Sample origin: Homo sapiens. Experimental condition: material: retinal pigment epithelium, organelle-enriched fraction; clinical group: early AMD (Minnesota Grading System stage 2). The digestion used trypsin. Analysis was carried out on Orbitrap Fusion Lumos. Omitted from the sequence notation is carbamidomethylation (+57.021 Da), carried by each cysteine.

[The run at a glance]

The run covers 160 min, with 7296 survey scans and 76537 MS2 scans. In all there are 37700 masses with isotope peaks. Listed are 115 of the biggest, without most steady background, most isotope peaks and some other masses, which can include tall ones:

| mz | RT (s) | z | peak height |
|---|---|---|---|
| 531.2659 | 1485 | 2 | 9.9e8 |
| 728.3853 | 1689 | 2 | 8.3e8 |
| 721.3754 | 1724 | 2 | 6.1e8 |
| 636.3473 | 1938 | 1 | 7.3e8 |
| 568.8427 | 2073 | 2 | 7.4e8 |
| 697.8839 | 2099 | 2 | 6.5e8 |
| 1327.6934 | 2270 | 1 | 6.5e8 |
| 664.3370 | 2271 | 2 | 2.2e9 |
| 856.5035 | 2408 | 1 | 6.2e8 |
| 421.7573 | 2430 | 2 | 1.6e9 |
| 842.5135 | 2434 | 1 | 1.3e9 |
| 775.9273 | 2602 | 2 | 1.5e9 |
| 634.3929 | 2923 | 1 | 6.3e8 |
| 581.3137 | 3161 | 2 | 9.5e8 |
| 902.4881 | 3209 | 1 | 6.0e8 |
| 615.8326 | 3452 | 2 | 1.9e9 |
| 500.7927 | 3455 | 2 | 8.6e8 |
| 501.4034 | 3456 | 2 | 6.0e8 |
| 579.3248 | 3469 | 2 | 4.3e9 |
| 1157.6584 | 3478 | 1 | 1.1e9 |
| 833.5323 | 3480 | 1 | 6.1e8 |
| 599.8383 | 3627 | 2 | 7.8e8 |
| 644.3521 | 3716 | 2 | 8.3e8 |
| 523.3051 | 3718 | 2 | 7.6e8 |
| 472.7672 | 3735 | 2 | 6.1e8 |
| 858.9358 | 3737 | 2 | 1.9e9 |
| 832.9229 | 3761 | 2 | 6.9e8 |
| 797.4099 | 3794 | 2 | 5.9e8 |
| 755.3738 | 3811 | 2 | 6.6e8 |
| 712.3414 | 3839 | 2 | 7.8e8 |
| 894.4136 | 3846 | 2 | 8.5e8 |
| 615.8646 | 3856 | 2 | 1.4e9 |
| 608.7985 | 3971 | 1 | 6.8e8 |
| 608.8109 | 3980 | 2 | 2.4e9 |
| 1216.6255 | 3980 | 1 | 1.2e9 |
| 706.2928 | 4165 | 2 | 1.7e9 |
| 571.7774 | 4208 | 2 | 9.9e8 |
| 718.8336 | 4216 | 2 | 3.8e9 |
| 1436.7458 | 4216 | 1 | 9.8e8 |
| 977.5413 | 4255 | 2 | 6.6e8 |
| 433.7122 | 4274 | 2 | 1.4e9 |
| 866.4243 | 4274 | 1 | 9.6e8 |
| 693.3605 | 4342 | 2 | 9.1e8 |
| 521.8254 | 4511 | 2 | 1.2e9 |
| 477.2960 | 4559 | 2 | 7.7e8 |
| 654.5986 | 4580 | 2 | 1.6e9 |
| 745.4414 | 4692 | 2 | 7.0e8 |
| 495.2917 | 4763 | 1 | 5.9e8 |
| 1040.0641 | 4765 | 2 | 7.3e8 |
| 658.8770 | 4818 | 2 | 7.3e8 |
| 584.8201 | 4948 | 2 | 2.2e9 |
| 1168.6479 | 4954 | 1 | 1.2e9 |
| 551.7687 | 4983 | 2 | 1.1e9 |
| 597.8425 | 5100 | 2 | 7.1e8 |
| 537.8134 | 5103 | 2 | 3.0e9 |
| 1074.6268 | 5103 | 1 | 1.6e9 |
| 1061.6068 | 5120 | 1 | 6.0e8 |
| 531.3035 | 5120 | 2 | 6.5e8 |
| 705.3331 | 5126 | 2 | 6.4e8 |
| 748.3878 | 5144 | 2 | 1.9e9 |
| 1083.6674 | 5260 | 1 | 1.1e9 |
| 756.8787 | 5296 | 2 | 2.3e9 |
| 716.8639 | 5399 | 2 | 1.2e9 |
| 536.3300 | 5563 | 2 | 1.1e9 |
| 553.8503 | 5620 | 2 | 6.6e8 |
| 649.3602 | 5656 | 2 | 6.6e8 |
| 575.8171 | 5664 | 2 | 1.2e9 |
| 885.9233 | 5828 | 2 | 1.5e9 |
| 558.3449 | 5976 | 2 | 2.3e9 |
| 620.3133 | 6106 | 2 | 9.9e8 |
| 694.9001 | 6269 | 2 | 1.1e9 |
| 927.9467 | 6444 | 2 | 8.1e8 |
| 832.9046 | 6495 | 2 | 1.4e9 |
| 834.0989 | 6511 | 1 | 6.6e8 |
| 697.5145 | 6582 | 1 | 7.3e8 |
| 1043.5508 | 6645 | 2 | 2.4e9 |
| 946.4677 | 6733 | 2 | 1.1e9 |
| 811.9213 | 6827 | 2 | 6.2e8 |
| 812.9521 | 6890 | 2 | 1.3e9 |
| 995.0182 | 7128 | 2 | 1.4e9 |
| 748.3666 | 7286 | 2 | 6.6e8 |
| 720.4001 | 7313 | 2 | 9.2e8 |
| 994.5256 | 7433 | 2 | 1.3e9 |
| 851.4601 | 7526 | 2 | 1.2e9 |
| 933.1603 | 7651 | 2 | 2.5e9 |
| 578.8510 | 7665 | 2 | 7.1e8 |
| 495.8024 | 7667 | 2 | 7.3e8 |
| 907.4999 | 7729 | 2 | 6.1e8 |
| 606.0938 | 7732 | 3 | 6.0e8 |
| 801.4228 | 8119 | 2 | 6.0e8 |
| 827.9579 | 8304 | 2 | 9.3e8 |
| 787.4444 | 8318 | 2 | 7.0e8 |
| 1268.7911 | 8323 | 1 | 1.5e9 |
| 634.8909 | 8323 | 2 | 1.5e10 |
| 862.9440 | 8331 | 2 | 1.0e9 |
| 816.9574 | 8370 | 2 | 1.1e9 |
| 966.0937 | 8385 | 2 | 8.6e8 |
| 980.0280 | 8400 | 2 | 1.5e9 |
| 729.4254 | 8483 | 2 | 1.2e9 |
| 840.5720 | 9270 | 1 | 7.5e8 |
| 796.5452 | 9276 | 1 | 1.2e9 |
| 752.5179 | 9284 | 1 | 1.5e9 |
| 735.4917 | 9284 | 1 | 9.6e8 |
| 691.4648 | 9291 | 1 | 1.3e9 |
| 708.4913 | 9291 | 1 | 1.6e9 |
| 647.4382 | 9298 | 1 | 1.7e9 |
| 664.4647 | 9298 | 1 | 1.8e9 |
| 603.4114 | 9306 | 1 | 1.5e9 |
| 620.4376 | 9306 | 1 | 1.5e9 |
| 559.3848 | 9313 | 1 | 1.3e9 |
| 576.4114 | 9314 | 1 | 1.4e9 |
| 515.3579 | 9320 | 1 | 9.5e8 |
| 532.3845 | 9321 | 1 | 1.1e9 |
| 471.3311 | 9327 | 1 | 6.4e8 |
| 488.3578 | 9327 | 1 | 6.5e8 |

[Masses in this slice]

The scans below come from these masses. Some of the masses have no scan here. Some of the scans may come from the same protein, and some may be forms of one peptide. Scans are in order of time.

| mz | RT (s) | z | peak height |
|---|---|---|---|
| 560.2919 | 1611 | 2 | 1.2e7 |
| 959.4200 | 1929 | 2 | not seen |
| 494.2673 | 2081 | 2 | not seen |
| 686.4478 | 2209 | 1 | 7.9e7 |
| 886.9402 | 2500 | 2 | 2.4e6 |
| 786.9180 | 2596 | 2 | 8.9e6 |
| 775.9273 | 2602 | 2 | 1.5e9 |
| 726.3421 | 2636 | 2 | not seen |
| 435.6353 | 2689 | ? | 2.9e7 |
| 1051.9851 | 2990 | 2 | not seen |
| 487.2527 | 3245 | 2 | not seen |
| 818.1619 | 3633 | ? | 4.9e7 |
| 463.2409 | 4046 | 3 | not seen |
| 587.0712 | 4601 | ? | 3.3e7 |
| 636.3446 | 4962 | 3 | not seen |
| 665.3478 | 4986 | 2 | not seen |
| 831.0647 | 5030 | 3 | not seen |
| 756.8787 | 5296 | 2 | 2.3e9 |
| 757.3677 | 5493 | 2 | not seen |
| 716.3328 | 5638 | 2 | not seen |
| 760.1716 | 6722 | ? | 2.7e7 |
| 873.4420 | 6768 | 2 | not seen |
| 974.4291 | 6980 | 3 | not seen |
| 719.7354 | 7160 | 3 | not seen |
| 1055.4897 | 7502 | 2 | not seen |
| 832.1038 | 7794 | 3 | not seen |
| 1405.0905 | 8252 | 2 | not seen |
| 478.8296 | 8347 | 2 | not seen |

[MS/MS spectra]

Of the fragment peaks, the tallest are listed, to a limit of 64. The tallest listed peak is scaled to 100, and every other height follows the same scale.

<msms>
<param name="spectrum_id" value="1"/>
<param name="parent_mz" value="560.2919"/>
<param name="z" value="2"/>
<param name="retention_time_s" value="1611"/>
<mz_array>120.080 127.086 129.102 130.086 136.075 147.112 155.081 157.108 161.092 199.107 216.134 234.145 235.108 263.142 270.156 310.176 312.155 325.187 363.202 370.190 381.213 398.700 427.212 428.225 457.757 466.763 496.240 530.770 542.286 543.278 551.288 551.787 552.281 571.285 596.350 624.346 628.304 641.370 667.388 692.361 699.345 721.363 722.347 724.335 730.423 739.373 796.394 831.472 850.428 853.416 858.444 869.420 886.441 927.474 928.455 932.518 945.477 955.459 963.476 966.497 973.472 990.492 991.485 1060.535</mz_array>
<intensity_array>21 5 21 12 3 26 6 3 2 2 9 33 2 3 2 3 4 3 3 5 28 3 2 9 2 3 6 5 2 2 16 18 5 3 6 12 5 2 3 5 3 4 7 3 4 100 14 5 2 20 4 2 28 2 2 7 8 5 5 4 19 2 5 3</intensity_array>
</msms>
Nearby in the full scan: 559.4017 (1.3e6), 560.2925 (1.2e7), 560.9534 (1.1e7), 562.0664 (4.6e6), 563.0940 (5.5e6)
Leading candidate: RP[Oxidation]SAPVDFSK - 90%
Ion assignments:
Imm-F 120.080
y1-H2O 129.102
y1-NH3 130.086
y1 147.112
y2-H2O 216.134
y2 234.145
int. FS 235.108
b5 2+ 263.142
b2 270.156
int. PVD 312.155
y3-H2O 363.202
b7 2+ 370.190
y3 381.213
b4 428.225
y4 496.240
prec-H2O 2+ 551.288
prec-H2O 2+ isotope 551.787
a6 596.350
b6 624.346
y6 692.361
b7-H2O 721.363
b7-NH3 722.347
b7 739.373
y8 850.428
a8 858.444
b8-NH3 869.420
b8 886.441
a9 945.477
b9-H2O 955.459
y9 963.476
b9 973.472

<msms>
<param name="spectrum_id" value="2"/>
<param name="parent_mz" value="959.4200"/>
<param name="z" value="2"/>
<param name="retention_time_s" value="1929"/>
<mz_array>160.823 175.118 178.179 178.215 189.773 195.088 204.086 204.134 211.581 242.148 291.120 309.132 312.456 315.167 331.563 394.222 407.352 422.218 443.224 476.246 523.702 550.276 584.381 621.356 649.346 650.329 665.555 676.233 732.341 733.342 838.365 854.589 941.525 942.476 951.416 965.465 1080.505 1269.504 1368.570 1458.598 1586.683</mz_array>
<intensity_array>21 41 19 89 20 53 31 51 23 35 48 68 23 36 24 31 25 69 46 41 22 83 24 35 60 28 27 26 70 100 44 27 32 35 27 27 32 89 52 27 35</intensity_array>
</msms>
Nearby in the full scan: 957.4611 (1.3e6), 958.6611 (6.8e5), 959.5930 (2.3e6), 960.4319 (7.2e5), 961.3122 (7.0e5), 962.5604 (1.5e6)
Leading candidate: HGNIQVGCVDCSMQQGK - 99%
Ion assignments:
b2 195.088
y2 204.134
b3-H2O 291.120
b3 309.132
y3-NH3 315.167
a4 394.222
b4 422.218
y4-NH3 443.224
b5 550.276
b6 649.346
y7 838.365
b9 965.465
b10 1080.505
y11 1269.504
y12 1368.570
b13 1458.598

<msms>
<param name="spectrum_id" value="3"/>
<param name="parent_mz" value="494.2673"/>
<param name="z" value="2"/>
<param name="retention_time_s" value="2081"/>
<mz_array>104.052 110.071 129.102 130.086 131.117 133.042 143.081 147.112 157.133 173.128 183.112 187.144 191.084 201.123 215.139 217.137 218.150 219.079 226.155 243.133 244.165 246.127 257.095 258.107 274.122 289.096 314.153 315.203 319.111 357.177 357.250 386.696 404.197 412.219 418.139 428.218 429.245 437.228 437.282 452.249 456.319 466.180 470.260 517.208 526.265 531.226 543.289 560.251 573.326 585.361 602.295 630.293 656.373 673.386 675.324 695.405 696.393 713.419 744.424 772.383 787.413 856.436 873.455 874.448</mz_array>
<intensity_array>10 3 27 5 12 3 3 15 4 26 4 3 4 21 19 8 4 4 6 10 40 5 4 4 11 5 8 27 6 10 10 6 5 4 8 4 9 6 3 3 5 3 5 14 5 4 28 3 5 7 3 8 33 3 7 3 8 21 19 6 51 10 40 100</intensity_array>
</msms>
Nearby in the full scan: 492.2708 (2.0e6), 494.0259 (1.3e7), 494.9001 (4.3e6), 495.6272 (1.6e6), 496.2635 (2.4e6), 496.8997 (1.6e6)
Leading candidate: ISMINNPAK - 99%
Ion assignments:
Imm-M 104.052
y1-H2O 129.102
y1-NH3 130.086
y1 147.112
a2 173.128
b2-H2O 183.112
int. SM-CO 191.084
b2 201.123
y2 218.150
int. SM 219.079
b3-H2O 314.153
y3 315.203
y4-NH3 412.219
y4 429.245
y5-NH3 526.265
y5 543.289
y6 656.373
y7 787.413
y8-H2O 856.436
y8 874.448

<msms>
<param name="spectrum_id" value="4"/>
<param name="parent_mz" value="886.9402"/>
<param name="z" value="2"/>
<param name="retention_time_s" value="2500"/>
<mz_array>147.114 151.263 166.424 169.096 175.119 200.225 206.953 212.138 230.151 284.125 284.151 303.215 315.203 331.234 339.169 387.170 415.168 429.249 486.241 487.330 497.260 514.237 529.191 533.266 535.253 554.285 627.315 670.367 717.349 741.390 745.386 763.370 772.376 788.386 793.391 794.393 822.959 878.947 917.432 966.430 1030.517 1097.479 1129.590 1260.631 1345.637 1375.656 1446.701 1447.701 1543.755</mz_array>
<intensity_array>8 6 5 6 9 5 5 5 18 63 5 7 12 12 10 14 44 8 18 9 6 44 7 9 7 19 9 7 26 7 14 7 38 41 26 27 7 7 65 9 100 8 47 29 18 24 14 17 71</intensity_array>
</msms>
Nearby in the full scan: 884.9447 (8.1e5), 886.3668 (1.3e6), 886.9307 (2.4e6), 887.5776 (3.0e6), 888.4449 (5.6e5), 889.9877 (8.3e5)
Leading candidate: TKPADMVIEAYGHGQR - 99%
Ion assignments:
y1 175.119
b2-H2O 212.138
b2 230.151
int. PAD 284.125
int. PADM 415.168
y4 497.260
int. PADMV 514.237
y5 554.285
y6 717.349
y14-H2O 2+ 763.370
y14 2+ 772.376
y7 788.386
y8 917.432
y9 1030.517
y10 1129.590
y11 1260.631
y12 1375.656
y13 1446.701
y13 isotope 1447.701
y14 1543.755

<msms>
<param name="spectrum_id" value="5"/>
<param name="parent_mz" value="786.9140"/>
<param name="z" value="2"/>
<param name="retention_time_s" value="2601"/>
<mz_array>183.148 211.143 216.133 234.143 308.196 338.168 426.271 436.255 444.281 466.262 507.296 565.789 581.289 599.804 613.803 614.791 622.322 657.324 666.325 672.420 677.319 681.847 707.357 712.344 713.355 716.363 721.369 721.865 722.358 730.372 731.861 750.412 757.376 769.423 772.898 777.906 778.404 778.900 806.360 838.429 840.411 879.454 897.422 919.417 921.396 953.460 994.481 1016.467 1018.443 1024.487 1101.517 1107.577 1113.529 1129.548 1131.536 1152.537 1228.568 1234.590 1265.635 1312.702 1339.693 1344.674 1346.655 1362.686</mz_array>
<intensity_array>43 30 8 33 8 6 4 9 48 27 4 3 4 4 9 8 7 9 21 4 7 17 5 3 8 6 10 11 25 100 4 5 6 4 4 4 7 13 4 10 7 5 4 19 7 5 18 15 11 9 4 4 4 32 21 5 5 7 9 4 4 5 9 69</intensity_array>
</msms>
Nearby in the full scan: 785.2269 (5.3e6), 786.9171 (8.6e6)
Leading candidate: IPPLQADKEDPISK, carrying a sodium ion in place of a proton (+21.982 Da) at an undetermined site - 90%
Ion assignments:
a2 183.148
b2 211.143
y2-H2O 216.133
y2 234.143
b3 308.196
y4-H2O 426.271
int. PPLQ 436.255
y4 444.281
y5 581.289
b11 2+ 613.803
int. PPLQAD 622.322
y12 2+ 681.847
y13-H2O 2+ 721.369
y13-NH3 2+ 721.865
y13 2+ 730.372
prec-H2O 2+ 777.906
prec-NH3 2+ 778.404
y7 838.429
y8 953.460
y9 1024.487
b10 1129.548
y10 1152.537
y11 1265.635
b12 1339.693
y12-H2O 1344.674
y12 1362.686

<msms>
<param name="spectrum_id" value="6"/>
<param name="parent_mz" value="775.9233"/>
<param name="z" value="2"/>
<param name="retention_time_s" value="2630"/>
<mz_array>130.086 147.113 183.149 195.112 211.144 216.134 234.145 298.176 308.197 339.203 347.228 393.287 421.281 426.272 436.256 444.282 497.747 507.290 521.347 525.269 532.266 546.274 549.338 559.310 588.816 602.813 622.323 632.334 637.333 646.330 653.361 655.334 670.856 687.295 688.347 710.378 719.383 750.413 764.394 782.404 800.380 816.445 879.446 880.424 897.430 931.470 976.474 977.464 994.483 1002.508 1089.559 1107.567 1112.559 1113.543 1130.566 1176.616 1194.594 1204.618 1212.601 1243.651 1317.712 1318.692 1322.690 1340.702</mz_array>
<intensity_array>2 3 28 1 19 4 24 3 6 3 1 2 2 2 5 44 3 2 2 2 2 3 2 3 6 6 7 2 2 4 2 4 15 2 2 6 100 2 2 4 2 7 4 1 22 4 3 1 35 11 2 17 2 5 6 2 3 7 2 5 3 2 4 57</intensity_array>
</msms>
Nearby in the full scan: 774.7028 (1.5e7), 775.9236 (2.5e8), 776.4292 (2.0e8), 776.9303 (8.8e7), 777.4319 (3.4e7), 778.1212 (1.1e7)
Against scan 5, the neutral mass is about 21.98 Da lighter. The peaks in common include scan 5's b2, b3, y2 and y4. Moved by the same mass, divided by the ion's charge: scan 5's b10 to 1107.567, b11 2+ to 602.813, b12 to 1317.712, y5 to 559.310, y7 to 816.445.
Leading candidate: IPPLQADKEDPISK - 99%
Ion assignments:
y1-NH3 130.086
y1 147.113
a2 183.149
int. PP 195.112
b2 211.144
y2-H2O 216.134
y2 234.145
int. PIS 298.176
b3 308.197
int. PLQ 339.203
y3 347.228
a4 393.287
b4 421.281
y4-H2O 426.272
int. PPLQ 436.256
y4 444.282
int. PPLQA 507.290
a5 521.347
int. PLQAD 525.269
b5 549.338
y5 559.310
b11 2+ 602.813
y11 2+ 622.323
int. PLQADK 653.361
y12 2+ 670.856
y6 688.347
y13-H2O 2+ 710.378
y13 2+ 719.383
y7 816.445
y8 931.470
y9 1002.508
b10-H2O 1089.559
b10 1107.567
y10-H2O 1112.559
y10-NH3 1113.543
y10 1130.566
b11 1204.618
y11 1243.651
b12 1317.712
y12-H2O 1322.690
y12 1340.702

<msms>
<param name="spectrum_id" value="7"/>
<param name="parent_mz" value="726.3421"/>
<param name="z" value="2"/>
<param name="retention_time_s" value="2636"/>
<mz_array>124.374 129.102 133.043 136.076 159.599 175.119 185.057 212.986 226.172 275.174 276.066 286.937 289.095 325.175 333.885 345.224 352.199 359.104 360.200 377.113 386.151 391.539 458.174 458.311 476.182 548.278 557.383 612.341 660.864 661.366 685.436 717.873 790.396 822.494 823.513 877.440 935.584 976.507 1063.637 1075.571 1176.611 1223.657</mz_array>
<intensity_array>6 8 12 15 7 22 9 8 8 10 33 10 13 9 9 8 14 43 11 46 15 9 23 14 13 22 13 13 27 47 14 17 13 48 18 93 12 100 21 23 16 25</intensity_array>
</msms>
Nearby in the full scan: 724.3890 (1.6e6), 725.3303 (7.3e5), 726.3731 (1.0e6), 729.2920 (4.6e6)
Leading candidate: CDTVVSEISTGQR - 99%
Ion assignments:
a1 133.043
y1 175.119
b2 276.066
b3-H2O 359.104
y3 360.200
b3 377.113
b4-H2O 458.174
b4 476.182
y5 548.278
y6 661.366
y7 790.396
y8 877.440
y9 976.507
y10 1075.571
y11 1176.611

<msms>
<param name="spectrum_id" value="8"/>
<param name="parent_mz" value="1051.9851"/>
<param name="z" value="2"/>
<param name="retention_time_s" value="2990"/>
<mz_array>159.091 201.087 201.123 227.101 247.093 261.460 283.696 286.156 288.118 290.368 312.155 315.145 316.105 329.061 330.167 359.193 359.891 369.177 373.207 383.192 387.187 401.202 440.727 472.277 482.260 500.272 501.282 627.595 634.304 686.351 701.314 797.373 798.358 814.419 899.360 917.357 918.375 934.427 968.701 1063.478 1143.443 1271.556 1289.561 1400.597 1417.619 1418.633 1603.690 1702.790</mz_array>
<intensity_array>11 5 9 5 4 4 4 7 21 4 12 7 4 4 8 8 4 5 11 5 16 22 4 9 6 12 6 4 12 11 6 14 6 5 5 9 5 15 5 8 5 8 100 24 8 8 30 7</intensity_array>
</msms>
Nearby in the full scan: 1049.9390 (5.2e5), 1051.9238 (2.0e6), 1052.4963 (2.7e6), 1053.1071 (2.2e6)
Leading candidate: LSEAVWQPEEHYSSSPEK - 99%
Ion assignments:
Imm-W 159.091
int. EA 201.087
b2 201.123
int. PE 227.101
int. VW 286.156
int. SEA 288.118
b3-H2O 312.155
int. WQ 315.145
b3 330.167
y3 373.207
b4-H2O 383.192
int. SEAV 387.187
b4 401.202
a5 472.277
b5-H2O 482.260
b5 500.272
y6 634.304
b6 686.351
y7 797.373
b7 814.419
y8 934.427
y9 1063.478
y11-H2O 1271.556
y11 1289.561
y12-NH3 1400.597
y12 1417.619
y12 isotope 1418.633
y13 1603.690
y14 1702.790

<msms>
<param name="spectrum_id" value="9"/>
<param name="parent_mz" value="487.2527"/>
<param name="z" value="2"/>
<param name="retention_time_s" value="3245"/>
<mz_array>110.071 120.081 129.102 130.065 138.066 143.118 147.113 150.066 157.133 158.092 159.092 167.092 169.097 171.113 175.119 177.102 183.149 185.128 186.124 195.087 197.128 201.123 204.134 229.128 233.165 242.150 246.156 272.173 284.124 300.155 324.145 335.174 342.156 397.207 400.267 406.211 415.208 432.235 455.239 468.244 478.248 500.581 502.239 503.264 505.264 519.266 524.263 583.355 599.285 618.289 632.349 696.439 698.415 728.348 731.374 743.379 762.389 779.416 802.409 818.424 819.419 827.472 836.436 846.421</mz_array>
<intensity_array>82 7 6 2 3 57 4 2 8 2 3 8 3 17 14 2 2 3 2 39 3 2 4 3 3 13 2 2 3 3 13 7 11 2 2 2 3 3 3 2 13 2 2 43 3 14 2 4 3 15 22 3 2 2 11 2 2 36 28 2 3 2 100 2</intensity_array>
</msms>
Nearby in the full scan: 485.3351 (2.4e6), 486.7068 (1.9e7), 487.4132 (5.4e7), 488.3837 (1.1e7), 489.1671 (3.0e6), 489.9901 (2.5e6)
Leading candidate: HGFLSWAR - 99%
Ion assignments:
Imm-H 110.071
Imm-F 120.081
y1-NH3 158.092
Imm-W 159.092
a2 167.092
y1 175.119
b2 195.087
int. LS 201.123
y2-NH3 229.128
y2 246.156
b3-H2O 324.145
b3 342.156
y3-NH3 415.208
y3 432.235
b4 455.239
prec-H2O 2+ 478.248
y4-NH3 502.239
y4 519.266
b5-H2O 524.263
y5 632.349
b6 728.348
y6-NH3 762.389
y6 779.416
y7-H2O 818.424
y7-NH3 819.419
y7 836.436
Further peaks fit a co-eluting peptide: GIALDPAMGK/2 at m/z 486.76, with y1 147.113, b2 171.113, y2 204.134, b3 242.150, y3 335.174, y4 406.211, y5 503.264, y6 618.289, y7 731.374, y8 802.409

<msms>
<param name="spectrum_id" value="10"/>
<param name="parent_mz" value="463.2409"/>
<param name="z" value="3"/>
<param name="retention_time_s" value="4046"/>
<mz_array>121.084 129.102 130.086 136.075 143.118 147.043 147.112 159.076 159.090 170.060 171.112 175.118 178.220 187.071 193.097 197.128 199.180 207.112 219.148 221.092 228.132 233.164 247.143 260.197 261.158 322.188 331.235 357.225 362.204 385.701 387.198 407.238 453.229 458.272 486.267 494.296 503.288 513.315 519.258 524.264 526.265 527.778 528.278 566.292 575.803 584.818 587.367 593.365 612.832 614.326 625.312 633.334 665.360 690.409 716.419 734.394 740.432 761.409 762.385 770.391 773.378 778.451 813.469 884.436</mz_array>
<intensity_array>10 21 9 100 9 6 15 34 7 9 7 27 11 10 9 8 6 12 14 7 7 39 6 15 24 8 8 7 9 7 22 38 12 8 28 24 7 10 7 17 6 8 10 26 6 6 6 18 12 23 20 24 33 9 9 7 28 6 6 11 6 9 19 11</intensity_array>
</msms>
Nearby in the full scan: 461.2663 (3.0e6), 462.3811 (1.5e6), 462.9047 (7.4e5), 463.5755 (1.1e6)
Leading candidate: YGLGLNHFVPDR - 99%
Ion assignments:
Imm-Y 136.075
y1 175.118
a2 193.097
b2 221.092
int. GLG 228.132
y6 2+ 385.701
y3 387.198
y4 486.267
y9-NH3 2+ 519.258
y9 2+ 527.778
y9 2+ isotope 528.278
y10-NH3 2+ 575.803
y11 2+ 612.832
y5 633.334
y6 770.391
y7 884.436

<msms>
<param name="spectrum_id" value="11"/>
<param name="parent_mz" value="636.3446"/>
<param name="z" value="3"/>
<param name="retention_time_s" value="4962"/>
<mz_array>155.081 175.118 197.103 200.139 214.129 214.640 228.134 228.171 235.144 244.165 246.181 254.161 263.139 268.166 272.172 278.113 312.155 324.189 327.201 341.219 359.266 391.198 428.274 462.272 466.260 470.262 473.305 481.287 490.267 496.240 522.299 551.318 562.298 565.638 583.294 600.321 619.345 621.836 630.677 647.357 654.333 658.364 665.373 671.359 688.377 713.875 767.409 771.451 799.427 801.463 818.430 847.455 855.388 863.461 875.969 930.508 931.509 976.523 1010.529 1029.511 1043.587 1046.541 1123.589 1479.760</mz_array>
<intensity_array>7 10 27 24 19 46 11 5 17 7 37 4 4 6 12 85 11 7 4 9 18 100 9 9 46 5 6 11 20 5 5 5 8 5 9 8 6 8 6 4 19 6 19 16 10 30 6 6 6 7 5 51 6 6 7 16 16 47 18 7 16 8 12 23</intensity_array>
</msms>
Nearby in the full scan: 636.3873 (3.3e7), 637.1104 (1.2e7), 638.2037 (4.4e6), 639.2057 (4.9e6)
Leading candidate: GRPGLPSPVDFLAGDRPR - 99%
Ion assignments:
int. PG 155.081
y1 175.118
b2-NH3 197.103
b2 214.129
y3 2+ 214.640
y2-H2O 254.161
int. PGL 268.166
y2 272.172
int. PVD 312.155
y3 428.274
y8 2+ 466.260
b5 481.287
int. PSPVD 496.240
b11 2+ 562.298
y5-NH3 583.294
y5 600.321
y11 2+ 621.836
prec-NH3 3+ 630.677
b7-H2O 647.357
y6-NH3 654.333
b7 665.373
y6 671.359
y13 2+ 713.875
y7-NH3 767.409
b16 2+ 818.430
y16 2+ 847.455
y8 931.509
b10 976.523
y9-NH3 1029.511
y9 1046.541
b11 1123.589
b15 1479.760

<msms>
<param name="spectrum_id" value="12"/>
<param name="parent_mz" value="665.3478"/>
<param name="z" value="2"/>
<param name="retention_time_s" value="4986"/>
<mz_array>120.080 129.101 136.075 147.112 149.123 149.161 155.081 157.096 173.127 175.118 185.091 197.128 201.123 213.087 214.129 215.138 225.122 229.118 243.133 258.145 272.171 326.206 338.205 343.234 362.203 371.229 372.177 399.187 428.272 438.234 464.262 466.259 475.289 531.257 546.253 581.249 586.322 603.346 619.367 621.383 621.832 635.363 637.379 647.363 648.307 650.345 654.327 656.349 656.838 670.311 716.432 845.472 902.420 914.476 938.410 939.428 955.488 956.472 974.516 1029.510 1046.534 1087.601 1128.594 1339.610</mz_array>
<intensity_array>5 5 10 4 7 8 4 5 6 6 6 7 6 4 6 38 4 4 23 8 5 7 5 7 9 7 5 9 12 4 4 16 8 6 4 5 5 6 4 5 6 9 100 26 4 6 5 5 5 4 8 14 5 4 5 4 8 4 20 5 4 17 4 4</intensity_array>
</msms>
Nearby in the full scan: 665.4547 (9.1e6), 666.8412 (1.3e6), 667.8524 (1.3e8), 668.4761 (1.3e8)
Against scan 11, the neutral mass is about 577.33 Da lighter. Shared peaks include that scan's y1, y2, y3, y8 2+, y9 and y11 2+. Shifted by that mass: that scan's b10 to 399.187 (b4 here), b11 to 546.253 (b5 here), b15 to 902.420 (b9 here).
Leading candidate: SPVDFLAGDRPR - 99%
Ion assignments:
Imm-F 120.080
a2 157.096
y1 175.118
b2 185.091
y2 272.171
b4 399.187
y3 428.272
y8 2+ 466.259
b5 546.253
y11 2+ 621.832
y6-NH3 654.327
prec-NH3 2+ 656.838
b9 902.420
y8-NH3 914.476
y9-NH3 1029.510
y9 1046.534

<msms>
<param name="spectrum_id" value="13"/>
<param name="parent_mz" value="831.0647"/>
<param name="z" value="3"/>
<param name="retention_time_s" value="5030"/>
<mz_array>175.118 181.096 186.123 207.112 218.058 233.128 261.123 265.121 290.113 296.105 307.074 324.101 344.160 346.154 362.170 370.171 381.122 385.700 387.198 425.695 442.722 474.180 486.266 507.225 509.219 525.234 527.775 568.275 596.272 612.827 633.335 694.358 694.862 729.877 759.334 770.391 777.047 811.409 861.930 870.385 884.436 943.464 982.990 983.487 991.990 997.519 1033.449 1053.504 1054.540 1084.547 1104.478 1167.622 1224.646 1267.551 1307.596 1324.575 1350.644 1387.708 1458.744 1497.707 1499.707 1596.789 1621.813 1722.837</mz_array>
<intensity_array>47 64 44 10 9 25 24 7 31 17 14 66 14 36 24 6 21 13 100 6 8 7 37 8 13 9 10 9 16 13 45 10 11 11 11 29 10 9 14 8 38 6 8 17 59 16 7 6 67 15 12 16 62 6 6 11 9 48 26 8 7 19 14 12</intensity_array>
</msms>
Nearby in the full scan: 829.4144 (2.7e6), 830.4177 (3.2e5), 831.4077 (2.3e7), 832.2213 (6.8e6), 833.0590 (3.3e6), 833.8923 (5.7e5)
Relative to scan 10, the neutral mass is about 1103.47 Da heavier. Shared peaks include that scan's y3, y4, y5, y6, y6 2+, y7, y9 2+ and y11 2+. Shifted by that mass: that scan's b2 to 1324.575 (b11 here).
Leading candidate: YCGKPYTYAYGLGLNHFVPDR - 99%
Ion assignments:
y1 175.118
int. GK 186.123
int. CG 218.058
int. PY-CO 233.128
int. PY 261.123
a2 296.105
b2 324.101
int. PYT-H2O 344.160
int. CGK 346.154
int. PYT 362.170
y3-NH3 370.171
b3 381.122
y6 2+ 385.700
y3 387.198
y7 2+ 442.722
y4 486.266
b4 509.219
int. PYTY 525.234
y9 2+ 527.775
int. PYTYA 596.272
y11 2+ 612.827
y5 633.335
y12 2+ 694.358
y12 2+ isotope 694.862
y13 2+ 729.877
int. PYTYAY 759.334
y6 770.391
y14 2+ 811.409
y15 2+ 861.930
b7 870.385
y7 884.436
y16 2+ 943.464
y17-H2O 2+ 982.990
y17-H2O 2+ isotope 983.487
y17 2+ 991.990
y8 997.519
b8 1033.449
y9 1054.540
y19 2+ 1084.547
b9 1104.478
y10 1167.622
y11 1224.646
b10 1267.551
b11 1324.575
y12 1387.708
y13 1458.744
y14 1621.813

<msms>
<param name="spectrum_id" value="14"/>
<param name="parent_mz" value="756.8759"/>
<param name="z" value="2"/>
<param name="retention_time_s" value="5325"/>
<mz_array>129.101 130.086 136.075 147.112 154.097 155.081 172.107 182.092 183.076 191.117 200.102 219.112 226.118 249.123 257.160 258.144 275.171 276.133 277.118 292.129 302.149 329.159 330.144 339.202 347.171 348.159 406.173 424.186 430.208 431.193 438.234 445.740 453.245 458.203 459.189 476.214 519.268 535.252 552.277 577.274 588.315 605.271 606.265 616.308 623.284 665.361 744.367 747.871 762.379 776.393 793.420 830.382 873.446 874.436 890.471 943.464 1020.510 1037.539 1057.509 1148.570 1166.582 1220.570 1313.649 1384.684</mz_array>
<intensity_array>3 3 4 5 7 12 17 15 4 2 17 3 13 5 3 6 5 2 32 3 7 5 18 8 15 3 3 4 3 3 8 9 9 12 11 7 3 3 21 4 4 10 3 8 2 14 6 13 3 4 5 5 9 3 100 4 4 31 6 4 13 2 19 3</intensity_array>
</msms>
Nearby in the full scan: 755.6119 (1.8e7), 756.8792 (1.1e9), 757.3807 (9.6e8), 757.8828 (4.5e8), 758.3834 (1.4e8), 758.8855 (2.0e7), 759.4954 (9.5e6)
Leading candidate: QAFEFPQINYQK - 99%
Ion assignments:
y1-H2O 129.101
y1-NH3 130.086
Imm-Y 136.075
y1 147.112
a2 172.107
b2-H2O 182.092
b2-NH3 183.076
int. AF-CO 191.117
b2 200.102
int. AF 219.112
int. PQ 226.118
int. FE-CO 249.123
y2-H2O 257.160
y2-NH3 258.144
y2 275.171
int. FE 277.118
int. YQ 292.129
b3-H2O 329.159
b3-NH3 330.144
int. PQI 339.202
b3 347.171
int. NYQ 406.173
int. FEF 424.186
y3 438.234
y7 2+ 445.740
int. PQIN 453.245
b4-H2O 458.203
b4-NH3 459.189
b4 476.214
y8 2+ 519.268
y4-NH3 535.252
y4 552.277
b5-H2O 605.271
int. PQINY 616.308
b5 623.284
y5 665.361
int. PQINYQ 744.367
prec-H2O 2+ 747.871
y6-NH3 776.393
y6 793.420
b7-H2O 830.382
y7-NH3 873.446
y7 890.471
b8-H2O 943.464
y8-NH3 1020.510
y8 1037.539
b9-H2O 1057.509
y9-H2O 1148.570
y9 1166.582
b10-H2O 1220.570
y10 1313.649
y11 1384.684

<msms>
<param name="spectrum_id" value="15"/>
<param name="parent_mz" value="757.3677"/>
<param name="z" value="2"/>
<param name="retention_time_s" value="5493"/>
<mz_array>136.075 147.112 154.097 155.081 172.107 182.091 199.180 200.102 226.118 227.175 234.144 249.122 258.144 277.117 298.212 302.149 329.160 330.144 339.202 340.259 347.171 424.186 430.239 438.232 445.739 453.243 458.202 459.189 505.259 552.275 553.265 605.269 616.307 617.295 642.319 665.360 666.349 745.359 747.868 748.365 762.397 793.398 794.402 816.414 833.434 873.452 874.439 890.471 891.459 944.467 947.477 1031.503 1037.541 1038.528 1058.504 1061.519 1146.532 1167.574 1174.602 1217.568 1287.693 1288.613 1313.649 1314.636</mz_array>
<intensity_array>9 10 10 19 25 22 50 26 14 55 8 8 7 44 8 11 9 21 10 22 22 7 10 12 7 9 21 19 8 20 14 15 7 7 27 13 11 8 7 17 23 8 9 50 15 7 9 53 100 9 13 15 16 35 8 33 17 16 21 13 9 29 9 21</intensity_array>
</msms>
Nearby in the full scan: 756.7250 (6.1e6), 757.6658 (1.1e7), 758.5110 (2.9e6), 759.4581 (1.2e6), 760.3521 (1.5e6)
Compared with scan 14, the neutral mass is about 0.98 Da heavier. Recurring here: scan 14's b2, b3, y1, y3, y4 and y5. Moved by the same mass: scan 14's y6 to 794.402, y7 to 891.459, y8 to 1038.528, y9 to 1167.574, y10 to 1314.636.
Leading candidate: QAFEFPQ[Deamidated]INYQK - 55%; else QAFEFPQIN[Deamidated]YQK - 40%
The doubt is over which residue is modified.
Ion assignments (best match):
Imm-Y 136.075
y1 147.112
a2 172.107
b2-H2O 182.091
b2 200.102
int. FE-CO 249.122
y2-NH3 258.144
int. FE 277.117
b3-H2O 329.160
b3-NH3 330.144
b3 347.171
int. FEF 424.186
y3 438.232
b4-H2O 458.202
b4-NH3 459.189
y4 552.275
b5-H2O 605.269
int. PQ[Deamidated]INY 617.295
y5 665.360
prec-H2O 2+ 748.365
y6 794.402
y7-NH3 874.439
y7 891.459
y8 1038.528
b9-H2O 1058.504
y9 1167.574
y10 1314.636

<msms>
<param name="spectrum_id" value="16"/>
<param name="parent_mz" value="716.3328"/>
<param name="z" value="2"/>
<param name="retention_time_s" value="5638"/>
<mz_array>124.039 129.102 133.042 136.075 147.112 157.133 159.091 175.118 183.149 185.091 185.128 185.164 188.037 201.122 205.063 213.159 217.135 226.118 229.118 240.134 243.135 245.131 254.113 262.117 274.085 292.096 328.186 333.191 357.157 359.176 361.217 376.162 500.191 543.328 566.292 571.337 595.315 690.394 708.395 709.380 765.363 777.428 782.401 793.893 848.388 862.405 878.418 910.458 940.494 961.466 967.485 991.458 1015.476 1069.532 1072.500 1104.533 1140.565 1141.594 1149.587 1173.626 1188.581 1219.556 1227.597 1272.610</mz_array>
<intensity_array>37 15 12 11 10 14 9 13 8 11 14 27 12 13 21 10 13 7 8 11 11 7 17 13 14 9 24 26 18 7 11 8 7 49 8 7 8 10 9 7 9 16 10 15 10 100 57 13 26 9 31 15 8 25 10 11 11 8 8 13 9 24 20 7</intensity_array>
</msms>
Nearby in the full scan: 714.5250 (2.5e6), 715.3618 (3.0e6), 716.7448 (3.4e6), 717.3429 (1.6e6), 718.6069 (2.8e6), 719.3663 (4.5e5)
Leading candidate: GM[Oxidation]SAEYSFPIWK - 99%
Ion assignments:
y1-H2O 129.102
Imm-Y 136.075
y1 147.112
Imm-W 159.091
b2 205.063
b3-H2O 274.085
b3 292.096
y2 333.191
y4 543.328
y5 690.394
y6 777.428
y7 940.494
y8 1069.532
y9 1140.565
y10 1227.597

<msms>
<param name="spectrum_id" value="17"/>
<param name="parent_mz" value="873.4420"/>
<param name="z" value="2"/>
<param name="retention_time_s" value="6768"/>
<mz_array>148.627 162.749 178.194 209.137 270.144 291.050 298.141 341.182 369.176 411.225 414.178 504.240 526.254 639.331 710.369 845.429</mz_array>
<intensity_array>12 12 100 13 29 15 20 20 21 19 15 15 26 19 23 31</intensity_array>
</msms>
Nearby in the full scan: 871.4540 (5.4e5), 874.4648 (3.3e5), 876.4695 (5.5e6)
Leading candidate: PIEDAIASSDVLETASK - 60%
Ion assignments:
b5 526.254
b6 639.331
b7 710.369
y8-NH3 845.429

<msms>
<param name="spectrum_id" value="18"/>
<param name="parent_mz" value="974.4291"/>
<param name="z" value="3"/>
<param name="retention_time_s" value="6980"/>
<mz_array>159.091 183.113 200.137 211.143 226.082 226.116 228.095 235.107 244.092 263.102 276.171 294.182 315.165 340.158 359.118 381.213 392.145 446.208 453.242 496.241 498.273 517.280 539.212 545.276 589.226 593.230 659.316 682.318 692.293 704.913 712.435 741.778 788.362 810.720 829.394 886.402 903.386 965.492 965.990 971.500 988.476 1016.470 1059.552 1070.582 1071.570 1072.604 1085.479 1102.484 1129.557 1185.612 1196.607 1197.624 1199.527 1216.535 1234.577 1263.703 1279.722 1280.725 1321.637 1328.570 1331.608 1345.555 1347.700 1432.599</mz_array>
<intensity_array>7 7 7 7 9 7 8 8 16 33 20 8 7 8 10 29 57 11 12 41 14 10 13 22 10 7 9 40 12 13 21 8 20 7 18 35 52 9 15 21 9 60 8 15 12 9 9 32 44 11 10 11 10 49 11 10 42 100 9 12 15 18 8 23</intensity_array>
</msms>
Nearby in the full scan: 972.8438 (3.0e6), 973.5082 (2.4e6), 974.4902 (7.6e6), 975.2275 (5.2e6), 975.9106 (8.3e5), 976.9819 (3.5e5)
Leading candidate: KADMVNEDLLSDGTSENESGFWDSFK - 99%
Ion assignments:
Imm-W 159.091
b2-NH3 183.113
b2 200.137
int. NE-H2O 226.082
int. SF 235.107
int. NE 244.092
y2-H2O 276.171
y2 294.182
b3 315.165
int. NED 359.118
y3 381.213
b4 446.208
y4 496.241
a5 517.280
b5 545.276
b6 659.316
y5 682.318
b7 788.362
y6 829.394
y7 886.402
b8 903.386
a9 988.476
b9 1016.470
y9 1102.484
b10 1129.557
y10 1216.535
b12 1331.608
y11 1345.555
y12 1432.599

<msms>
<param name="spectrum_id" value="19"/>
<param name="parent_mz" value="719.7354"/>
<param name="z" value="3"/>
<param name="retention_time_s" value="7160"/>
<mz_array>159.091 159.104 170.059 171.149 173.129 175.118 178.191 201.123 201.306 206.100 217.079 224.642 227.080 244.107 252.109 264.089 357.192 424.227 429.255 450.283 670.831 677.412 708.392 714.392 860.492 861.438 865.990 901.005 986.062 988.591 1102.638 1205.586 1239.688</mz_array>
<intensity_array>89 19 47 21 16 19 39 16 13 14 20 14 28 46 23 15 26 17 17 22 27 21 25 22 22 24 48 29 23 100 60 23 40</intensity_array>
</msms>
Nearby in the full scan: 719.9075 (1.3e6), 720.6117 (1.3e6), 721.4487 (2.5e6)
Leading candidate: WGLAYTLLHNPTLQVFRK - 90%
Ion assignments:
Imm-W 159.091
b2 244.107
int. HN 252.109
b3 357.192
y3 450.283
y5 677.412
y15 2+ 901.005
y17 2+ 986.062
y8 988.591
y9 1102.638
y10 1239.688

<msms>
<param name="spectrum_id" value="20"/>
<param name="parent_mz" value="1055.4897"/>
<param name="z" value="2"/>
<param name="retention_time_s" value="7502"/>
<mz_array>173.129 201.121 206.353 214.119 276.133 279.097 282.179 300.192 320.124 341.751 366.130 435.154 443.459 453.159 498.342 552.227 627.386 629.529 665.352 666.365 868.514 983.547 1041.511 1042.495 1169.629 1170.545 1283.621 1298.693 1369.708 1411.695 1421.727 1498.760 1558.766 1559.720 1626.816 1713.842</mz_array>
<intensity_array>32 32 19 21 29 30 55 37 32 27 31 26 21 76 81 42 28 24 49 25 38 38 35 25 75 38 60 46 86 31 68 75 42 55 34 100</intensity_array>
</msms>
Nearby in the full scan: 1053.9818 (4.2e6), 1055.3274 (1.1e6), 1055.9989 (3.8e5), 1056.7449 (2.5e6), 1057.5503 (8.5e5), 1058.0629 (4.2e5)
Leading candidate: SSYDVFQLEFNDGAYNIK - 90%
Ion assignments:
b3-H2O 320.124
int. SYD 366.130
b4-H2O 435.154
b4 453.159
b5 552.227
y6 665.352
y9 1041.511
y10 1170.545
y11 1283.621
y12 1411.695
y13 1558.766

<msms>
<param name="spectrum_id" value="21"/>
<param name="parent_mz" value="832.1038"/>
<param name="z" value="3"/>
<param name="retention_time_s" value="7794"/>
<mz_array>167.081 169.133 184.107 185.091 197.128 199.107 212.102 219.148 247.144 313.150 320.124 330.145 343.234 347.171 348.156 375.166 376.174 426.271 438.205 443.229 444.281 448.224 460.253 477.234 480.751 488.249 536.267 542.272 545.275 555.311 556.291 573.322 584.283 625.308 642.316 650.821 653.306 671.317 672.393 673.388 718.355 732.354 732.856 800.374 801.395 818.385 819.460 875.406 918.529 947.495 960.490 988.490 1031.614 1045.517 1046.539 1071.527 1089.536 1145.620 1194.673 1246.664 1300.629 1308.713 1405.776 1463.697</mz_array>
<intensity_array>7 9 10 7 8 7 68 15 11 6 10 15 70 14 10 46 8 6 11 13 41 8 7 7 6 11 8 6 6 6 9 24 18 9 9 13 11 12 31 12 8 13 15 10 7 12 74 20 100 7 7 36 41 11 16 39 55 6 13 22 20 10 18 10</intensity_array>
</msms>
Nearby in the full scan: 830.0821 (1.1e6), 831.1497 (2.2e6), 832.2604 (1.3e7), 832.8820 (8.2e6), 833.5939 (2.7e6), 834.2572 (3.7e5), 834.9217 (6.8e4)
Leading candidate: PSYVHSFGLTPNYIVFVETPVK - 99%
Ion assignments:
b2-H2O 167.081
int. PV-CO 169.133
int. PN-CO 184.107
b2 185.091
int. PV 197.128
int. TP 199.107
int. PN 212.102
int. VF-CO 219.148
int. VF 247.144
int. TPN 313.150
b3-H2O 330.145
y3 343.234
b3 348.156
int. PNY 375.166
y4-H2O 426.271
b8 2+ 438.205
y4 444.281
int. FVET 477.234
int. PNYI 488.249
b10-H2O 2+ 536.267
b10 2+ 545.275
y5-H2O 555.311
y5-NH3 556.291
y5 573.322
b5 584.283
b12 2+ 650.821
b6-H2O 653.306
b6 671.317
y6 672.393
b13 2+ 732.354
b13 2+ isotope 732.856
b7-H2O 800.374
b7 818.385
y7 819.460
b8 875.406
y8 918.529
y17-NH3 2+ 947.495
a9 960.490
b9 988.490
y9 1031.614
b10-H2O 1071.527
b10 1089.536
y10 1194.673
b12 1300.629
y11 1308.713
y12 1405.776
b13 1463.697

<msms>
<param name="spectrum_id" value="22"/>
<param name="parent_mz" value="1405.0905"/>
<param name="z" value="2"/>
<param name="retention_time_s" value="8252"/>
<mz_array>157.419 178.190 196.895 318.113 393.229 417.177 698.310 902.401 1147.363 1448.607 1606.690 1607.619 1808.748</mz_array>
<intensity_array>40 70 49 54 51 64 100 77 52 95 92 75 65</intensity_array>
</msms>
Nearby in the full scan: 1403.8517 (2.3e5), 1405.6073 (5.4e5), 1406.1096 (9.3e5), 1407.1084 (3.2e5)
Leading candidate: ADMVNEDLLSDGTSENESGFW[Oxidation]DSFK - 35%
Ion assignments:
b3 318.113
b4 417.177
y5 698.310
y7 902.401
b14 1448.607
y14 1606.690
y16 1808.748

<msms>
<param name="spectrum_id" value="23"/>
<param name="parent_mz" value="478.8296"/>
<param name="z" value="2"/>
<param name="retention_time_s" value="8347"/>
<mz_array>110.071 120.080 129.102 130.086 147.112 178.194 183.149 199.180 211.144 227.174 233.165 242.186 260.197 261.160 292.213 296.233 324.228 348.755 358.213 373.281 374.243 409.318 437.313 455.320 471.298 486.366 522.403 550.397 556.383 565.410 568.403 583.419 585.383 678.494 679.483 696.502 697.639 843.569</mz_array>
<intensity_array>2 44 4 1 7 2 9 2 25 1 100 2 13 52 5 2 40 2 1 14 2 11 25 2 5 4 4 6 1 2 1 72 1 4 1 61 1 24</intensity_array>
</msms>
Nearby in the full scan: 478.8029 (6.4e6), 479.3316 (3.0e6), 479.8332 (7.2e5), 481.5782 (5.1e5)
Leading candidate: LFLPLILK - 99%
Ion assignments:
Imm-F 120.080
y1-H2O 129.102
y1-NH3 130.086
y1 147.112
int. LP-CO 183.149
int. LI-CO 199.180
int. LP 211.144
int. LI 227.174
a2 233.165
y2-H2O 242.186
y2 260.197
b2 261.160
y5 2+ 292.213
int. LPL 324.228
y6 2+ 348.755
int. FLP 358.213
y3 373.281
b3 374.243
int. LPLI 437.313
b4 471.298
y4 486.366
y5 583.419
y6 696.502
y7 843.569

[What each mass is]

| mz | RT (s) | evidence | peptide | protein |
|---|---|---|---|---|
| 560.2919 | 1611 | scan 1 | RP[Oxidation]SAPVDFSK | MESD |
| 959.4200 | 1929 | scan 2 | HGNIQVGCVDCSMQQGK | DMXL1 |
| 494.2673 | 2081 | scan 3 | ISMINNPAK | UGGT1 |
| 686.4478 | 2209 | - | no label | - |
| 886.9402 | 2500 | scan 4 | TKPADMVIEAYGHGQR | PLPBP |
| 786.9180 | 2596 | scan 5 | IPPLQADKEDPISK and a sodium ion in place of a proton (+21.982 Da), position not fixed by the fragments | RPE65 |
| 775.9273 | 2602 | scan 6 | IPPLQADKEDPISK | RPE65 |
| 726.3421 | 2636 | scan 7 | CDTVVSEISTGQR | RARS2 |
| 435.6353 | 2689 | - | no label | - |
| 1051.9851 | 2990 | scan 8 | LSEAVWQPEEHYSSSPEK | DMXL1 |
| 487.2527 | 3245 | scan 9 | HGFLSWAR | STRA6 |
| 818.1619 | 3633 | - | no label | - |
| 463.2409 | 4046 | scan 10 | YGLGLNHFVPDR | RPE65 |
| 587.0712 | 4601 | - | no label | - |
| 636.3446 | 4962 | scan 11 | GRPGLPSPVDFLAGDRPR | STRA6 |
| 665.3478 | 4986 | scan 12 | SPVDFLAGDRPR | STRA6 |
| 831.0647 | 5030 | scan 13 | YCGKPYTYAYGLGLNHFVPDR | RPE65 |
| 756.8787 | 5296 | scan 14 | QAFEFPQINYQK | RPE65 |
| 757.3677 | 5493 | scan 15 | QAFEFPQ[Deamidated]INYQK (site uncertain) | RPE65 |
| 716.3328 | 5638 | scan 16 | GM[Oxidation]SAEYSFPIWK | SAMM50 |
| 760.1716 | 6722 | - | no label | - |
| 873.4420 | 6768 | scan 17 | PIEDAIASSDVLETASK (uncertain) | HBS1L, if the peptide is right |
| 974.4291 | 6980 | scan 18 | KADMVNEDLLSDGTSENESGFWDSFK | UGGT1 |
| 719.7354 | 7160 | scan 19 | WGLAYTLLHNPTLQVFRK | STRA6 |
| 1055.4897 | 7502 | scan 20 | SSYDVFQLEFNDGAYNIK | FSCN1 |
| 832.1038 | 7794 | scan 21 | PSYVHSFGLTPNYIVFVETPVK | RPE65 |
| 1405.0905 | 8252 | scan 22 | ADMVNEDLLSDGTSENESGFW[Oxidation]DSFK (only a guess) | UGGT1, if the peptide is right |
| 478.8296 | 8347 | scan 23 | LFLPLILK | GXYLT1 |

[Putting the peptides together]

- Scans 2 and 8: 2 peptides of DmX-like protein 1 (DMXL1, Q9Y485). These scans cover residues 55-71 and 904-921 of its 3027 residues.
- Scans 3 and 18: 2 peptides of UDP-glucose:glycoprotein glucosyltransferase 1 (UGGT1, Q9NYU2). These scans cover residues 793-801 and 1212-1237 of its 1555 residues. Scan 22 may belong here too.
- Scans 5, 6, 10, 13, 14, 15 and 21: 5 peptides of Retinoid isomerohydrolase (RPE65, Q16518). These scans cover residues 209-222, 237-258 and 414-446 of its 533 residues.
- Scans 9, 11, 12 and 19: 4 peptides of Receptor for retinol uptake STRA6 (STRA6, Q9BX79). These scans cover residues 83-100, 269-276 and 639-656 of its 667 residues.